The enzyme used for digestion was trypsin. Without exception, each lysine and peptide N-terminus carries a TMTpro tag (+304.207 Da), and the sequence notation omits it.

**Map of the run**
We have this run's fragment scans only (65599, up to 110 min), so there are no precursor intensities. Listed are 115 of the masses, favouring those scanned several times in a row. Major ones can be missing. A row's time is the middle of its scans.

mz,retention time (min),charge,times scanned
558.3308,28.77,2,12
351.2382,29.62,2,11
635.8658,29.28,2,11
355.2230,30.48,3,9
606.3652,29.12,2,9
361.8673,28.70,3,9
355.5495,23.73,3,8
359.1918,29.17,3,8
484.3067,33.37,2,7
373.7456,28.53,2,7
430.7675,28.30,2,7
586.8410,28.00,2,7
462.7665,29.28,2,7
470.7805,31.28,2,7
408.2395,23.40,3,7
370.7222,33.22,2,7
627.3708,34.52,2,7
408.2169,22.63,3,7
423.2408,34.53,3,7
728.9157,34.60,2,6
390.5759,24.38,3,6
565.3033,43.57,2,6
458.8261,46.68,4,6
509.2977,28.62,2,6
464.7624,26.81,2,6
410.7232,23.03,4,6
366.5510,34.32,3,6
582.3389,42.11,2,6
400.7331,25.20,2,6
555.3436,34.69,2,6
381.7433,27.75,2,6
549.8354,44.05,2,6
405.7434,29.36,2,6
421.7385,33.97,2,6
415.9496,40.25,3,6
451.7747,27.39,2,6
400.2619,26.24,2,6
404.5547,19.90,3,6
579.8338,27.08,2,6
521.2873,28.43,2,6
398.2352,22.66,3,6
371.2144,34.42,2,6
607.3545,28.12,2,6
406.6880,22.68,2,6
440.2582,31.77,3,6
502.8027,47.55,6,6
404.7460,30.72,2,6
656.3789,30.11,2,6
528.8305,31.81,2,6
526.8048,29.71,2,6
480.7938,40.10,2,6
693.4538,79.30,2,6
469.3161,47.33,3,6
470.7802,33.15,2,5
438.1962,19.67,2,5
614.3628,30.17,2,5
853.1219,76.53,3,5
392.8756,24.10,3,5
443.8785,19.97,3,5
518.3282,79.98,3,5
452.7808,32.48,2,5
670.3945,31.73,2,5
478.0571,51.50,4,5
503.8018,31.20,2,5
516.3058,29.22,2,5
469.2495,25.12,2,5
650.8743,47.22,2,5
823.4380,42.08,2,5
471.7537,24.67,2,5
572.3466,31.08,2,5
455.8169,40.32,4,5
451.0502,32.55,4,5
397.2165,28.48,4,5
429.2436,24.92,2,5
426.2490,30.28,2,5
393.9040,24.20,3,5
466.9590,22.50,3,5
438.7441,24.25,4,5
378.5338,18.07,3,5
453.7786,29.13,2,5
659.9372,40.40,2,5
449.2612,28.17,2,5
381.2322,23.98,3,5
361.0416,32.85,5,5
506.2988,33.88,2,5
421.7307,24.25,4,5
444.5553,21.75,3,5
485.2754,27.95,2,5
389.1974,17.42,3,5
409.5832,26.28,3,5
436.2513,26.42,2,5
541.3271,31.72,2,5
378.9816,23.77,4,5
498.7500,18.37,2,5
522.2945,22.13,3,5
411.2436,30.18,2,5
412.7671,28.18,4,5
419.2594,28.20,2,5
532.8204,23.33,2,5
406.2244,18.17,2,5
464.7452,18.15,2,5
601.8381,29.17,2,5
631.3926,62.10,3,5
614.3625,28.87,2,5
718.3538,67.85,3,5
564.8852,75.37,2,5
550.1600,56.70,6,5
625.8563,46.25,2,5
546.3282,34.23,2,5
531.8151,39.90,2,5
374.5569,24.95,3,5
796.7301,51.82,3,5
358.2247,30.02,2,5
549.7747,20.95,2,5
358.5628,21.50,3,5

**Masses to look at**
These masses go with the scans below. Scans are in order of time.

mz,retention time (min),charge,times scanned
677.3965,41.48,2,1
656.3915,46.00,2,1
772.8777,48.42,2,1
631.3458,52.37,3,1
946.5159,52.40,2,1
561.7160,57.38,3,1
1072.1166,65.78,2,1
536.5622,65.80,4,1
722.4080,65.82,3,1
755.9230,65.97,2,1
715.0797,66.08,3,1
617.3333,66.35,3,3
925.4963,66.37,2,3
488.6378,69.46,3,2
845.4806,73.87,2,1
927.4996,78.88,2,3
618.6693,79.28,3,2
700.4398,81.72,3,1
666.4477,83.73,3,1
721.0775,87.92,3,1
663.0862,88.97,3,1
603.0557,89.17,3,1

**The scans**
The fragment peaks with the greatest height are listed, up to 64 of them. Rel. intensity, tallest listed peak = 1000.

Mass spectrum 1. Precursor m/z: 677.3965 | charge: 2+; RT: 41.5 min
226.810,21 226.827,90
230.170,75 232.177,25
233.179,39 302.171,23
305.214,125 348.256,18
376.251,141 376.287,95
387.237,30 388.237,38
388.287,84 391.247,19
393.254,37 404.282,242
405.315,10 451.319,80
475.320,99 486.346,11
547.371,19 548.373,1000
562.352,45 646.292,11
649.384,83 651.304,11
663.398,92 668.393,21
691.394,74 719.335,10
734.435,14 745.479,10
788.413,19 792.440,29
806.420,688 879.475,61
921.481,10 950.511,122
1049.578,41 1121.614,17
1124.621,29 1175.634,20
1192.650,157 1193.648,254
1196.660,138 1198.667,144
What each peak is:
y2: 548.373
b5: 806.420
b1: 404.282
cleaved tag: 305.214
y6: 950.511
b2: 475.320
a1: 376.287
y3: 663.398
y1: 451.319
b4: 691.394
y5: 879.475
b3: 562.352
y4: 792.440
precursor-H2O 2+: 668.393
b5-H2O: 788.413
Top candidate: VASEDPK
Probability: 99%

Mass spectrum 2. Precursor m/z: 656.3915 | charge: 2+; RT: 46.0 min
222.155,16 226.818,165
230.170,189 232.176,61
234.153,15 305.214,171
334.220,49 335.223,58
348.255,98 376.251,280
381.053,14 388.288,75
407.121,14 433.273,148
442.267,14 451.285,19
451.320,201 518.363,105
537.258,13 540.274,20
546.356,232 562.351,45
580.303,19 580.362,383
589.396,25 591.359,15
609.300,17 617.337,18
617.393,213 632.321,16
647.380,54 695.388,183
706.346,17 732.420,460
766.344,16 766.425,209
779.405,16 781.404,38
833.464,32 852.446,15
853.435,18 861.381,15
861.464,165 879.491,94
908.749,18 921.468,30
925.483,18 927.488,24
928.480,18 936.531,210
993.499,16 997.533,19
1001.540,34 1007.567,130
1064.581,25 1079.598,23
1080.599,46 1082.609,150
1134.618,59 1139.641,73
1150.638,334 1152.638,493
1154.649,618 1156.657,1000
What each peak is:
b5: 732.420
y2: 580.362
b1: 376.251
b3: 546.356
b4: 617.393
y6: 936.531
y4: 766.425
y1: 451.320
y3: 695.388
cleaved tag: 305.214
b6: 861.464
b2: 433.273
a3: 518.363
a1: 348.255
precursor-H2O 2+: 647.380
y2-H2O: 562.351
a6: 833.464
a4: 589.396
Top candidate: AGLADEK
Probability: 99%

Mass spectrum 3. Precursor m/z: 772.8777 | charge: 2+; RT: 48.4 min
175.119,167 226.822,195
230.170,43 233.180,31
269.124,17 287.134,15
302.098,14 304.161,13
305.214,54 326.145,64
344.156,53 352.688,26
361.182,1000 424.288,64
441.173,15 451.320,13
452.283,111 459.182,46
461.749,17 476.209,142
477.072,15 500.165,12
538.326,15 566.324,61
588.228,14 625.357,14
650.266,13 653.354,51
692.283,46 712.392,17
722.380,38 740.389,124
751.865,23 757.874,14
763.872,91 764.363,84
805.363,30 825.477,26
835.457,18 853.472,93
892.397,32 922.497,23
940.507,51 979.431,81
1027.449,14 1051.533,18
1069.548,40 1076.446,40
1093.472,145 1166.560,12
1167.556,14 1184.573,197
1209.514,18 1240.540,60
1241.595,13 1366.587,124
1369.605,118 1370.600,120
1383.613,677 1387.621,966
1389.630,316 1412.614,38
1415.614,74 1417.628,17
What each peak is:
y3: 361.182
b8: 1184.573
y1: 175.119
y10: 1093.472
y4: 476.209
b4: 740.389
b1: 452.283
b5: 853.472
precursor-H2O 2+: 763.872
precursor-NH3 2+: 764.363
y9: 979.431
a1: 424.288
b2: 566.324
cleaved tag: 305.214
y3-NH3: 344.156
b6: 940.507
b3: 653.354
y4-NH3: 459.182
y6: 692.283
y10-NH3: 1076.446
b7: 1069.548
b4-H2O: 722.380
y8: 892.397
y7: 805.363
a5: 825.477
b6-H2O: 922.497
b5-H2O: 835.457
b7-H2O: 1051.533
a4: 712.392
y2-NH3: 287.134
a2: 538.326
b8-NH3: 1167.556
y5-NH3: 588.228
a3: 625.357
internal-EDG: 302.098
y2: 304.161
b9: 1241.595
b8-H2O: 1166.560
Top candidate: FNSSLSEDGQ(deam)R
Probability: 99%

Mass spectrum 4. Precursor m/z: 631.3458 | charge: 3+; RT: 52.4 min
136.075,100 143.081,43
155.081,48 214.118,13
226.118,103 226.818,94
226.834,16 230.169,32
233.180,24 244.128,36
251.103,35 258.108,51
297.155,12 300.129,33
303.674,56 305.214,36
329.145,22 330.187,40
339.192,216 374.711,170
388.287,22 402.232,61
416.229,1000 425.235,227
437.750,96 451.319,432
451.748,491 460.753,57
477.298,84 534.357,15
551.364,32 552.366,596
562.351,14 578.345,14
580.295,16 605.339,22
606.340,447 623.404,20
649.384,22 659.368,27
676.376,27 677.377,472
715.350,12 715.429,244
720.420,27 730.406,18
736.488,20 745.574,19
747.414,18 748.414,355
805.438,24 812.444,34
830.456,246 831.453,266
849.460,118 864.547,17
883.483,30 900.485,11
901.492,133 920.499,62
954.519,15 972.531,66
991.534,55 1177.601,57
What each peak is:
y2: 552.366
b4: 677.377
b3: 606.340
y1: 451.319
b5: 748.414
b6-H2O: 831.453
y4: 830.456
y3: 715.429
y5: 901.492
b6: 849.460
internal-AAT-H2O: 226.118
imm. Y: 136.075
b2: 477.298
y6: 972.531
b7: 920.499
b10: 1177.601
b8: 991.534
internal-AAD: 258.108
internal-AA: 143.081
internal-AAT: 244.128
cleaved tag: 305.214
y4-H2O: 812.444
y5-H2O: 883.483
a5: 720.420
b4-H2O: 659.368
internal-AAAD: 329.145
a4: 649.384
b5-H2O: 730.406
y6-H2O: 954.519
y2-H2O: 534.357
a3: 578.345
internal-AAA: 214.118
Top candidate: TAEAATAAADYTK
Probability: 99%

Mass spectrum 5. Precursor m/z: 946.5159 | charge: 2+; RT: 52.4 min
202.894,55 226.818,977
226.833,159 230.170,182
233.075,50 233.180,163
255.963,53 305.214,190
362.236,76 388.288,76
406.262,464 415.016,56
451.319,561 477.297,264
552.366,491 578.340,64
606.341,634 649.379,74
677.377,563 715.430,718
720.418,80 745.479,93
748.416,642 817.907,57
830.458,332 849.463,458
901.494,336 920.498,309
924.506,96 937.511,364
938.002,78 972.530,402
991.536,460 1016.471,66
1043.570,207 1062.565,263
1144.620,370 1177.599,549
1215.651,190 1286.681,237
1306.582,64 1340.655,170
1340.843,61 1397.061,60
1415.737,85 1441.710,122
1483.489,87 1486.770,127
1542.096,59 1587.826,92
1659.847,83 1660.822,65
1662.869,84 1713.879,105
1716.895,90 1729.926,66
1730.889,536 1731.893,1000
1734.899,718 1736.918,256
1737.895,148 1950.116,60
The same neutral mass as scan 4, in a different charge state and at about the same time. Recurring here: that scan's b8, b10, y1, y2, y3, y4, y5 and y6.
What each peak is:
y3: 715.430
b5: 748.416
b3: 606.341
b4: 677.377
y1: 451.319
b10: 1177.599
y2: 552.366
b1: 406.262
b8: 991.536
b6: 849.463
y6: 972.530
y8: 1144.620
precursor-H2O 2+: 937.511
y5: 901.494
y4: 830.458
b7: 920.498
b2: 477.297
b9: 1062.565
y10: 1286.681
y7: 1043.570
y9: 1215.651
cleaved tag: 305.214
b11: 1340.655
y12: 1486.770
b12: 1441.710
y11: 1415.737
a5: 720.418
precursor-NH3 2+: 938.002
a4: 649.379
a3: 578.340
Top candidate: TAEAATAAADYTK
Probability: 99%

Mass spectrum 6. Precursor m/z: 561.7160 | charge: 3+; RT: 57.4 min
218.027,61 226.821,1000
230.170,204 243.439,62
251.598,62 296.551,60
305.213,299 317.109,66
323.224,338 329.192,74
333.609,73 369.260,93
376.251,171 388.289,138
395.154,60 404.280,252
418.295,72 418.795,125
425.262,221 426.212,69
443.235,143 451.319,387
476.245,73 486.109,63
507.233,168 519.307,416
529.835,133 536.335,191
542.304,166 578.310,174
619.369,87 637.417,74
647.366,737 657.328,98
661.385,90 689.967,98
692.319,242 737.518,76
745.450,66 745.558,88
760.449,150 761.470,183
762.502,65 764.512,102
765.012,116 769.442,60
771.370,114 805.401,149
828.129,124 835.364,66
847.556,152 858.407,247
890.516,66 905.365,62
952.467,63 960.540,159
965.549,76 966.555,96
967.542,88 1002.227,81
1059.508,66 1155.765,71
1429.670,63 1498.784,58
What each peak is:
y1: 451.319
cleaved tag: 305.213
y5: 847.556
b2 2+: 418.795
b1 2+: 369.260
b1: 737.518
y3: 637.417
Top candidate: KVPIVSK
Probability: 70%
Close rivals: other (confidence 30%)

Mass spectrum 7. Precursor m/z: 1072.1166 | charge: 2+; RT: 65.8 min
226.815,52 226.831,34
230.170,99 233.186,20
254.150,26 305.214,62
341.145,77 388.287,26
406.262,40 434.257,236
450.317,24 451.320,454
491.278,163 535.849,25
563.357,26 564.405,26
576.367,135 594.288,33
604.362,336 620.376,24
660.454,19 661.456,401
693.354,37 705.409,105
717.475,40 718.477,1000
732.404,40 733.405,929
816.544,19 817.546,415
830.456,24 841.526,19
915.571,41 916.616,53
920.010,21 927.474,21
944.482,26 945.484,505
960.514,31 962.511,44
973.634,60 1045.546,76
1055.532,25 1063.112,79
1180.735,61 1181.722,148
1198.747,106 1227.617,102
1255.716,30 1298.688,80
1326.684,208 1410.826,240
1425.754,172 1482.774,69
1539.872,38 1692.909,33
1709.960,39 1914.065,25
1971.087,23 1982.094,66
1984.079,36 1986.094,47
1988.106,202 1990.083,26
What each peak is:
y4: 718.477
b4: 733.405
b6: 945.484
y1: 451.320
y5: 817.546
y3: 661.456
b3: 604.362
y11: 1410.826
b1: 434.257
b10: 1326.684
b11: 1425.754
b2: 491.278
y9-NH3: 1181.722
a3: 576.367
y9: 1198.747
a4: 705.409
b9: 1227.617
a10: 1298.688
precursor-H2O 2+: 1063.112
internal-PDQ: 341.145
b12: 1482.774
cleaved tag: 305.214
y7: 973.634
y6: 916.616
a1: 406.262
y14: 1709.960
y12: 1539.872
internal-PDQPGV: 594.288
b14: 1692.909
y2: 564.405
internal-PGV: 254.150
b7-H2O: 1055.532
y8 2+: 535.849
b5: 830.456
b6-H2O: 927.474
Top candidate: EGIEPDQPGVVGPIK
Probability: 99%

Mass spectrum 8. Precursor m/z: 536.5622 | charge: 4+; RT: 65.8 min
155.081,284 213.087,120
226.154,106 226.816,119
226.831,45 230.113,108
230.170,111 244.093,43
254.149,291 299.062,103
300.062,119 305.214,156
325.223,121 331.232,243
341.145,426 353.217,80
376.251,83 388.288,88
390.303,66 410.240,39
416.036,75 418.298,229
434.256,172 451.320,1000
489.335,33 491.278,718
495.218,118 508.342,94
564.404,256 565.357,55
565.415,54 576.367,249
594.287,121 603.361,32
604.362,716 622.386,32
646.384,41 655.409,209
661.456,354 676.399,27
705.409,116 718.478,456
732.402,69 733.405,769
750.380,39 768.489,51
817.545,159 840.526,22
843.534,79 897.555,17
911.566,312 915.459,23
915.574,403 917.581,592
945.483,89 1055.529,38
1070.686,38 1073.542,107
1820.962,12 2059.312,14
The same neutral mass as scan 7, in a different charge state and at about the same time. Shared peaks include that scan's b3, b4, b6, y1, y2, y3, y4 and y5.
What each peak is:
y1: 451.320
b4: 733.405
b2: 491.278
b3: 604.362
y4: 718.478
internal-PDQ: 341.145
y3: 661.456
internal-PGV: 254.149
internal-PG: 155.081
y2: 564.404
a3: 576.367
y3 2+: 331.232
b1: 434.256
y5: 817.545
cleaved tag: 305.214
internal-PDQPGV: 594.287
internal-PD: 213.087
internal-PDQPG: 495.218
a4: 705.409
b7: 1073.542
b6: 945.483
internal-PGVV: 353.217
internal-DQ: 244.093
internal-PGVVG: 410.240
b7-H2O: 1055.529
y8: 1070.686
Top candidate: EGIEPDQPGVVGPIK
Probability: 99%

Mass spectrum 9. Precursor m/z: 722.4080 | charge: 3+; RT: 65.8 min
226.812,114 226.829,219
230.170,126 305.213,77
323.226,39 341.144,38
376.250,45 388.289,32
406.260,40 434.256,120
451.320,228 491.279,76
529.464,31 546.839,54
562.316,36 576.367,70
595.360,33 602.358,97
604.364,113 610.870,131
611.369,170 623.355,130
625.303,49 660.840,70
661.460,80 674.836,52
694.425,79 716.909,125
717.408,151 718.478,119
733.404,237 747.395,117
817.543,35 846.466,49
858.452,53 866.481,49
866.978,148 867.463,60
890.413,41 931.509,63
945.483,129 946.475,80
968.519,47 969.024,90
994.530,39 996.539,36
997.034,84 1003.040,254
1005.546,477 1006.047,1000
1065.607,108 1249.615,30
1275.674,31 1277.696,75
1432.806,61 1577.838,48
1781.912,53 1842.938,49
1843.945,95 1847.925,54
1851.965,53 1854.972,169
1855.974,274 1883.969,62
What each peak is: -
Top candidate: no reliable match

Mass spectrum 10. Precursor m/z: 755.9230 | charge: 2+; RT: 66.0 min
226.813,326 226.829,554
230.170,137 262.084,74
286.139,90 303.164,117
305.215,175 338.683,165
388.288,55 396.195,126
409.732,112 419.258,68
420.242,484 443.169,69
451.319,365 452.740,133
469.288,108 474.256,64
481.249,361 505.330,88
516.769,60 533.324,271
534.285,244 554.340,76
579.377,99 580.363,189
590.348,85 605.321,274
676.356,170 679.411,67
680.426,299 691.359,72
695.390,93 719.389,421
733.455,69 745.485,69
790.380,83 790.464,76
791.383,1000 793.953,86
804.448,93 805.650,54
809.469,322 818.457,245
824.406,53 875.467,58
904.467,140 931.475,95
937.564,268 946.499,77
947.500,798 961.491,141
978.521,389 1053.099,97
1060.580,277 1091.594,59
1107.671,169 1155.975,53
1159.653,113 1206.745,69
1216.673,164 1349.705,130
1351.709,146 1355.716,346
What each peak is:
b1: 420.242
y5: 978.521
y1: 451.319
y5-NH3 2+: 481.249
b2: 533.324
y2: 580.363
cleaved tag: 305.215
y5-NH3: 961.491
b5: 931.475
y3: 695.390
a2: 505.330
y6: 1091.594
Top candidate: DIPWDEK
Probability: 50%
Close rivals: other (confidence 50%)

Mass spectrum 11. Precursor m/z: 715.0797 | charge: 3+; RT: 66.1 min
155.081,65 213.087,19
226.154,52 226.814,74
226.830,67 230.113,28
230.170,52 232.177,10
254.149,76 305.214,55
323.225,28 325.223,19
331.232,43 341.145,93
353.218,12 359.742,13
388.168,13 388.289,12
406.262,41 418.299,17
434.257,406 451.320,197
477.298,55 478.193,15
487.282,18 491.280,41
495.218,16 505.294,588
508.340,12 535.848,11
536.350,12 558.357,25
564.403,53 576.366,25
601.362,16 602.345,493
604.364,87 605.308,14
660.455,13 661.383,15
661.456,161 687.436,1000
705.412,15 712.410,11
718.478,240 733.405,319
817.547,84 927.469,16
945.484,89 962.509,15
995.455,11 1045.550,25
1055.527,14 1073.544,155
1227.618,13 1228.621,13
The same neutral mass as scan 7, at another charge and at about the same time. Recurring here: scan 7's b6, b9, y1, y2, y3, y4, y5 and y8 2+.
What each peak is:
b1: 434.257
b4: 733.405
y4: 718.478
y1: 451.320
y3: 661.456
b7: 1073.544
internal-PDQ: 341.145
b6: 945.484
b3: 604.364
y5: 817.547
internal-PGV: 254.149
cleaved tag: 305.214
y2: 564.403
y3 2+: 331.232
b2: 491.280
a1: 406.262
a7: 1045.550
a3: 576.366
internal-PDQPG: 495.218
b6-H2O: 927.469
a4: 705.412
b7-H2O: 1055.527
b9 isotope: 1228.621
b9: 1227.618
y4 2+: 359.742
y8 2+ isotope: 536.350
internal-PGVV: 353.218
y8 2+: 535.848
Top candidate: EGIEPDQPGVVGPIK
Probability: 99%

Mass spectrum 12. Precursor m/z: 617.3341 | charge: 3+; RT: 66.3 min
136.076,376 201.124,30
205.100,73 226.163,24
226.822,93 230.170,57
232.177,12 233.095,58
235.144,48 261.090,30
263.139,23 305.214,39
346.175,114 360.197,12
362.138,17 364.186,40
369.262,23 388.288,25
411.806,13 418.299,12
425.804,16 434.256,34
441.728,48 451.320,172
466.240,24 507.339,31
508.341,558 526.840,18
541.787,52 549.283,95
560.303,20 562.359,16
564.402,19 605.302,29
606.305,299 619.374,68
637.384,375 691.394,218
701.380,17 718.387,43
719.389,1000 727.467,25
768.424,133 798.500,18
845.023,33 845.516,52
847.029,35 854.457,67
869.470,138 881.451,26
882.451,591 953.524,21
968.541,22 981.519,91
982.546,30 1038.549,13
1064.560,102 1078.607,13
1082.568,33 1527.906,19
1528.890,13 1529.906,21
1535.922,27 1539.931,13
What each peak is:
b4: 719.389
b5: 882.451
y2: 508.341
imm. Y: 136.076
y3: 637.384
b3: 606.305
a4: 691.394
y1: 451.320
y5: 869.470
y4: 768.424
internal-YVT-H2O: 346.175
b7-H2O: 1064.560
b2: 549.283
b6: 981.519
internal-TM-CO: 205.100
y3-H2O: 619.374
a5: 854.457
internal-TM: 233.095
internal-YV-CO: 235.144
internal-YVT: 364.186
cleaved tag: 305.214
b1: 434.256
b7: 1082.568
internal-ME: 261.090
internal-VT: 201.124
y1 2+: 226.163
internal-YV: 263.139
y6: 968.541
a6: 953.524
internal-TME: 362.138
b4-H2O: 701.380
Top candidate: EDGIYVTMEGK
Probability: 99%

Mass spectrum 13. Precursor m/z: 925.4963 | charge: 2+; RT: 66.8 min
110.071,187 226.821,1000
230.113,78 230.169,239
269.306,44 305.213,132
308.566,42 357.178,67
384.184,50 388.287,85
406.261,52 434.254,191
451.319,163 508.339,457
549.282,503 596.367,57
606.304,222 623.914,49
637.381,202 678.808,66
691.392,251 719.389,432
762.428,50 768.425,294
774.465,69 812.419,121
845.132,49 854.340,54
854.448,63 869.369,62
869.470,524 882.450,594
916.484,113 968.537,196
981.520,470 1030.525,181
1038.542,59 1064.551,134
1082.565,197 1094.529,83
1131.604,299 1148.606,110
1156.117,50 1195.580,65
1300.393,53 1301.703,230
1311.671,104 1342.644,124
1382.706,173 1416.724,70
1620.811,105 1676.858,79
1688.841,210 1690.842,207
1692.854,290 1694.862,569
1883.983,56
The same neutral mass as scan 12, in a different charge state and at about the same time. Recurring here: that scan's b6, b7, y1, y2, y3, y4, y5 and y6.
What each peak is:
b5: 882.450
y5: 869.470
b2: 549.282
b6: 981.520
y2: 508.339
b4: 719.389
y7: 1131.604
y4: 768.425
a4: 691.392
y9: 1301.703
b3: 606.304
y3: 637.381
b7: 1082.565
y6: 968.537
b1: 434.254
y1: 451.319
b7-H2O: 1064.551
cleaved tag: 305.213
b9: 1342.644
precursor-H2O 2+: 916.484
y10: 1416.724
a1: 406.261
Top candidate: EDGIYVTMEGK
Probability: 99%

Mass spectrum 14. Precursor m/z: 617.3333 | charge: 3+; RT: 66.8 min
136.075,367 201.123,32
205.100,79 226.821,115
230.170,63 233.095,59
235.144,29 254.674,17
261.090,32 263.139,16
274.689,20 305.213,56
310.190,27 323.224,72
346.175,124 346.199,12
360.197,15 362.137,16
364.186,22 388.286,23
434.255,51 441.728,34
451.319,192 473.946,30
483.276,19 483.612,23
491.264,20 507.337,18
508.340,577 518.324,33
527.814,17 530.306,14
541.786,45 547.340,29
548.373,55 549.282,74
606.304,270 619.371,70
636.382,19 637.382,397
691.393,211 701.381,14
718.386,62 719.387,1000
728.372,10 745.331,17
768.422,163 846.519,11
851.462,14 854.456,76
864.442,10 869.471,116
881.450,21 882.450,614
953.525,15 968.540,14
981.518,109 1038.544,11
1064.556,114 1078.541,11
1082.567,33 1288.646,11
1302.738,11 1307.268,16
Same neutral mass as scan 13, in a different charge state and at about the same time. Recurring here: scan 13's b6, b7, y1, y2, y3, y4, y5 and y6.
What each peak is:
b4: 719.387
b5: 882.450
y2: 508.340
y3: 637.382
imm. Y: 136.075
b3: 606.304
a4: 691.393
y1: 451.319
y4: 768.422
internal-YVT-H2O: 346.175
y5: 869.471
b7-H2O: 1064.556
b6: 981.518
internal-TM-CO: 205.100
a5: 854.456
b2: 549.282
y3-H2O: 619.371
internal-TM: 233.095
cleaved tag: 305.213
b1: 434.255
b7: 1082.567
internal-VT: 201.123
internal-ME: 261.090
internal-YV-CO: 235.144
y3-H2O 2+: 310.190
internal-YVT: 364.186
y2 2+: 254.674
internal-TME: 362.137
internal-YV: 263.139
a6: 953.525
y6: 968.540
b4-H2O: 701.381
y5-H2O: 851.462
b5-H2O: 864.442
Top candidate: EDGIYVTMEGK
Probability: 99%

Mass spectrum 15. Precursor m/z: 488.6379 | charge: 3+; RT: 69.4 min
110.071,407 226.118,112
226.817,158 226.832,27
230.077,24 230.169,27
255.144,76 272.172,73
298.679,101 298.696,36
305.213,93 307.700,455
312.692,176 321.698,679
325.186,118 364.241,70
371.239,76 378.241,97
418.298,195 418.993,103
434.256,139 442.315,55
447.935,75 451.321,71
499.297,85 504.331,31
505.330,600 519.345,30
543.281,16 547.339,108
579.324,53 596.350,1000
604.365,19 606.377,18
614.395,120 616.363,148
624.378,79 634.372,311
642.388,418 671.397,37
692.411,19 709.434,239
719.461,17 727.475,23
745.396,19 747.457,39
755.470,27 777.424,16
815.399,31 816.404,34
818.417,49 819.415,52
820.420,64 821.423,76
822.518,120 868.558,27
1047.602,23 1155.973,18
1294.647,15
What each peak is:
y5: 596.350
b3 2+: 321.698
b2: 505.330
b3: 642.388
imm. H: 110.071
y6: 709.434
b1: 418.298
b3-H2O 2+: 312.692
y7: 822.518
a3: 614.395
internal-PQV: 325.186
internal-PQ: 226.118
b7 2+: 547.339
y5 2+: 298.679
b4 2+: 378.241
cleaved tag: 305.213
y4: 499.297
b3-H2O: 624.378
y2-NH3: 255.144
y3: 371.239
y2: 272.172
y5-NH3: 579.324
b4: 755.470
b5: 868.558
a4: 727.475
y6-NH3: 692.411
Top candidate: LSHLLPQVPR
Probability: 99%

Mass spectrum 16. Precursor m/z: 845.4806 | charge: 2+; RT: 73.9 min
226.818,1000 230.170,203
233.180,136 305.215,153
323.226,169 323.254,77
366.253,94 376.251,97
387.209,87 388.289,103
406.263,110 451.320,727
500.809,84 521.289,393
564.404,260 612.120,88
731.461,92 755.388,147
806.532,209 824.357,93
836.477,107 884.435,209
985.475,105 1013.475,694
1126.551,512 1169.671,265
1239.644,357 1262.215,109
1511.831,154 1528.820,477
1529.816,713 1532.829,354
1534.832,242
What each peak is:
y1: 451.320
b6: 1013.475
b7: 1126.551
b2: 521.289
b8: 1239.644
y7: 1169.671
y2: 564.404
b5: 884.435
y4: 806.532
cleaved tag: 305.215
b4: 755.388
b1: 406.263
precursor-H2O 2+: 836.477
a6: 985.475
Top candidate: TDSFEEIIK
Probability: 99%

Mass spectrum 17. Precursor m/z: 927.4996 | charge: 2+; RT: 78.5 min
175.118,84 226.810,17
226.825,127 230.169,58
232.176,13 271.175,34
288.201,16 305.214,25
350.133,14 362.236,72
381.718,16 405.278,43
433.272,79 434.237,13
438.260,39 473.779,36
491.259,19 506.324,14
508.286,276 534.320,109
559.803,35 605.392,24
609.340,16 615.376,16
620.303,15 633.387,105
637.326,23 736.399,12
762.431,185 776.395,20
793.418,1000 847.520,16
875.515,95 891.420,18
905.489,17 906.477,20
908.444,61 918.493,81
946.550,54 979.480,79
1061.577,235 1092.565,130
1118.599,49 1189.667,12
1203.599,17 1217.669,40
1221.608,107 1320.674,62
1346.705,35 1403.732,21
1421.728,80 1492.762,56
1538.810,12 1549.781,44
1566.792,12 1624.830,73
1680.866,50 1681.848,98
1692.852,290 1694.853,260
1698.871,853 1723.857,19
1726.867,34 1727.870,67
What each peak is:
y7: 793.418
y4: 508.286
b8: 1061.577
b5: 762.431
y10: 1092.565
b3: 534.320
y11: 1221.608
b4: 633.387
b6: 875.515
y1: 175.118
precursor-H2O 2+: 918.493
y13: 1421.728
y9: 979.480
b2: 433.272
b1: 362.236
y12: 1320.674
y8: 908.444
y14: 1492.762
b7: 946.550
b9: 1118.599
a2: 405.278
b10: 1217.669
b11: 1346.705
y2-NH3: 271.175
cleaved tag: 305.214
a4: 605.392
y5: 637.326
b12: 1403.732
y7-NH3: 776.395
y4-NH3: 491.259
y8-NH3: 891.420
y11-H2O: 1203.599
b4-H2O: 615.376
a6: 847.520
y2: 288.201
y5-NH3: 620.303
internal-EGY: 350.133
a3: 506.324
y3-NH3: 434.237
b13: 1566.792
y6: 736.399
a10: 1189.667
Top candidate: GATVELADGVEGYLR
Probability: 99%

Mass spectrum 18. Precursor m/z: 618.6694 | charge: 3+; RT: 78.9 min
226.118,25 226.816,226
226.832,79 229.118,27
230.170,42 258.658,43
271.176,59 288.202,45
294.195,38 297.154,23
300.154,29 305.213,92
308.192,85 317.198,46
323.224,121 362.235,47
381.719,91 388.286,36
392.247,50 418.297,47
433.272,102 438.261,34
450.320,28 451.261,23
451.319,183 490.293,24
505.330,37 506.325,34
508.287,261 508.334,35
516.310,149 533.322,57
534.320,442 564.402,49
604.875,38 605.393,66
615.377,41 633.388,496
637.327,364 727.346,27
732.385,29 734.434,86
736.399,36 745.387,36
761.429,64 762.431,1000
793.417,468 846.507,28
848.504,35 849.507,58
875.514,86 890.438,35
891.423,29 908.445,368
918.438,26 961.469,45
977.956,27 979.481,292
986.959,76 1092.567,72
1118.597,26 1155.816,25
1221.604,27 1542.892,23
Same neutral mass as scan 17, at another charge and at about the same time. Recurring here: that scan's y4, y5, y6, y7, y8, y9, y10 and y11.
What each peak is:
b5: 762.431
b4: 633.388
y7: 793.417
b3: 534.320
y8: 908.445
y5: 637.327
y9: 979.481
y4: 508.287
b3-H2O: 516.310
b2: 433.272
cleaved tag: 305.213
a5: 734.434
b6: 875.514
y10: 1092.567
a4: 605.393
y2-NH3: 271.176
b1: 362.235
y9-H2O: 961.469
y2: 288.202
b4-H2O: 615.377
y6: 736.399
y8-H2O: 890.438
a3: 506.325
internal-LAD: 300.154
y8-NH3: 891.423
y11: 1221.604
internal-VE: 229.118
b9: 1118.597
y3: 451.261
Top candidate: GATVELADGVEGYLR
Probability: 99%

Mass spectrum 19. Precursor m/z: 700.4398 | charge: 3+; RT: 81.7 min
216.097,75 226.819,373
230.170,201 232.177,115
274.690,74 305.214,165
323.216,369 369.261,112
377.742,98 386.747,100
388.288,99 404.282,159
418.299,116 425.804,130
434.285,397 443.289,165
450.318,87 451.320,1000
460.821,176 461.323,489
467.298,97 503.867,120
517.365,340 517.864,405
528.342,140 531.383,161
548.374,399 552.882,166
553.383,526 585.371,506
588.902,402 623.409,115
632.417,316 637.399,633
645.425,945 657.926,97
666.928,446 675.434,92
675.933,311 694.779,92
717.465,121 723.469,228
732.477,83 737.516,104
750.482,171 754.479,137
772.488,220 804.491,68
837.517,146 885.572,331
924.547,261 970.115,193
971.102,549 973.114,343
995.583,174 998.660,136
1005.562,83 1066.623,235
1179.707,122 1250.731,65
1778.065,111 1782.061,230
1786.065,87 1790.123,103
What each peak is:
y1: 451.320
y3: 645.425
y2: 548.374
y3 2+: 323.216
b2: 517.365
b6: 885.572
b5: 772.488
cleaved tag: 305.214
b1: 404.282
b5-H2O: 754.479
b7: 998.660
internal-GAS: 216.097
y2 2+: 274.690
Top candidate: VIGPTLIGASQLPPK
Probability: 99%
Likely also present: KLAIAASSLWK (3+, m/z 700.78): y2 637.399, y3 750.482, y4 837.517, y5 924.547, y6 995.583, y7 1066.623, y8 1179.707

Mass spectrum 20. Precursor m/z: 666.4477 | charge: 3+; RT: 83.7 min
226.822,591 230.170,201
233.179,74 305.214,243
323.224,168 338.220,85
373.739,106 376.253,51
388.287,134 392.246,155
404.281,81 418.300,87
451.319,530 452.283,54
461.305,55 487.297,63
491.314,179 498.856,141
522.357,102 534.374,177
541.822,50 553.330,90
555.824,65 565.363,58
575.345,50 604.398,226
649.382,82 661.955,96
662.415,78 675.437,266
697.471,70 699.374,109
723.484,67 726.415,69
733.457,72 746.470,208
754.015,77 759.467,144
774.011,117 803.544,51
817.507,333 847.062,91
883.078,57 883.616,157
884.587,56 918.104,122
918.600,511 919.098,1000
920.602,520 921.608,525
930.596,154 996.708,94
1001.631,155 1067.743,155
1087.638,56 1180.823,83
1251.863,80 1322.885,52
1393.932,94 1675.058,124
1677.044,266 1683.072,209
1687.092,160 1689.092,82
What each peak is:
y1: 451.319
b6: 817.507
b4: 675.437
cleaved tag: 305.214
b3: 604.398
b5: 746.470
b2: 491.314
y4 2+: 534.374
y2: 883.616
b1: 392.246
b8: 1001.631
y4: 1067.743
b7: 930.596
y3 2+: 498.856
b10 2+: 774.011
y7 2+: 661.955
y3: 996.708
y8: 1393.932
y5: 1180.823
y6: 1251.863
y9 2+: 754.015
y8 2+: 697.471
y7: 1322.885
y10 2+: 803.544
Top candidate: SVLAAALALKK
Probability: 90%
Close rivals: SVIAAALALKK (confidence 5%)

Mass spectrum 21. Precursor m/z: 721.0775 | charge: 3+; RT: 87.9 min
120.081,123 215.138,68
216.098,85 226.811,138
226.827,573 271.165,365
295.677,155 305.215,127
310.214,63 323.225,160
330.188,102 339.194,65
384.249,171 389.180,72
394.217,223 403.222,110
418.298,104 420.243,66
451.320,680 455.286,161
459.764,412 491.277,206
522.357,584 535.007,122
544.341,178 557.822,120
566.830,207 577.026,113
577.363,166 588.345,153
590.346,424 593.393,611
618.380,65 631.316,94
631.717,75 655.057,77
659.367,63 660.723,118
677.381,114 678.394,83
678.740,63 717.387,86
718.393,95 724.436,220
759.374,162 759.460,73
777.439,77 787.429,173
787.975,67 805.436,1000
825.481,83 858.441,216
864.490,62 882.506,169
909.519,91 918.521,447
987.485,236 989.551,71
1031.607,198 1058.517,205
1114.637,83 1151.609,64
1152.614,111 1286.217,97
What each peak is:
b5: 805.436
y1: 451.320
y3: 593.393
y2: 522.357
b6: 918.521
b3: 590.346
y4: 724.436
b2: 491.277
b7: 1031.607
b5-H2O: 787.429
y6: 882.506
cleaved tag: 305.215
imm. F: 120.081
b4: 677.381
internal-SQ: 216.098
b8-H2O: 1114.637
y5: 825.481
y12-H2O 2+: 777.439
internal-IT: 215.138
b1: 420.243
b4-H2O: 659.367
y6-H2O: 864.490
Top candidate: DAVSQIITFGTMAAK
Probability: 99%

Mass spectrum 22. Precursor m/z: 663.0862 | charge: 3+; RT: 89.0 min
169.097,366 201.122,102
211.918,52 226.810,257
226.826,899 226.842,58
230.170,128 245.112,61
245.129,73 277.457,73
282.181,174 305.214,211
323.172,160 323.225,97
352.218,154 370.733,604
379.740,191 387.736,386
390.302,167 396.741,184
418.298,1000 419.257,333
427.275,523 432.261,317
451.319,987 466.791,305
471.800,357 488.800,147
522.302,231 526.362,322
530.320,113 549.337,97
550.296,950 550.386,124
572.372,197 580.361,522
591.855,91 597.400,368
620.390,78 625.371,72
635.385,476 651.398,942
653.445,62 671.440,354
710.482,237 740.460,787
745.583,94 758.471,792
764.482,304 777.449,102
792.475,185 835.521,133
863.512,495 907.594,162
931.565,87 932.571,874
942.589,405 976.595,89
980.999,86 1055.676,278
What each peak is:
b1: 418.298
y1: 451.319
y3: 651.398
y6: 932.571
b5: 758.471
b5-H2O: 740.460
y2: 580.361
b7: 942.589
internal-PA: 169.097
b4: 671.440
y6 2+: 466.791
y4: 764.482
b8: 1055.676
cleaved tag: 305.214
b3: 572.372
internal-ALP: 282.181
a1: 390.302
y5: 835.521
internal-SI: 201.122
Top candidate: LPGVSIALPALAEK
Probability: 99%

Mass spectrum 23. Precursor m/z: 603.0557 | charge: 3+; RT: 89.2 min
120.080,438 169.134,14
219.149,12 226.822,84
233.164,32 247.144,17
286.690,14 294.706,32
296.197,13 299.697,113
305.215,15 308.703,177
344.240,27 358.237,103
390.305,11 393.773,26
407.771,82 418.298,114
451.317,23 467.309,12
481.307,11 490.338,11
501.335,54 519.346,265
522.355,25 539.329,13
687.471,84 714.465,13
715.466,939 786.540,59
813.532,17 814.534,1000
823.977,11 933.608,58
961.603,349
What each peak is:
b4: 687.471
b5: 786.540
y2: 522.355
y1: 451.317
cleaved tag: 305.215
Top candidate: VIVAVLDTGIAK
Probability: 75%
Close rivals: other (confidence 25%)

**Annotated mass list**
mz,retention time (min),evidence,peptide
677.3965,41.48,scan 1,VASEDPK
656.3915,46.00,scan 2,AGLADEK
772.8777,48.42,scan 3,FNSSLSEDGQ(deam)R
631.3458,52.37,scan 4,TAEAATAAADYTK
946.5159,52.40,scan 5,TAEAATAAADYTK
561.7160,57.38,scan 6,KVPIVSK (uncertain)
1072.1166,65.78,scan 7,EGIEPDQPGVVGPIK
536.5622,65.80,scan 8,EGIEPDQPGVVGPIK
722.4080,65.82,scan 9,unlabelled
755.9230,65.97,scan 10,DIPWDEK (uncertain)
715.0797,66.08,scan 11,EGIEPDQPGVVGPIK
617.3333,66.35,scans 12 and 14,EDGIYVTMEGK
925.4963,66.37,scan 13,EDGIYVTMEGK
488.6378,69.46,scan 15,LSHLLPQVPR
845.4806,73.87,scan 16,TDSFEEIIK
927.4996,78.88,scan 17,GATVELADGVEGYLR
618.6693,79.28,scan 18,GATVELADGVEGYLR
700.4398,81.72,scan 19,VIGPTLIGASQLPPK
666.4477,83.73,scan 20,SVLAAALALKK
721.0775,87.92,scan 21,DAVSQIITFGTMAAK
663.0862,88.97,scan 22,LPGVSIALPALAEK
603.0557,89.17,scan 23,VIVAVLDTGIAK (uncertain)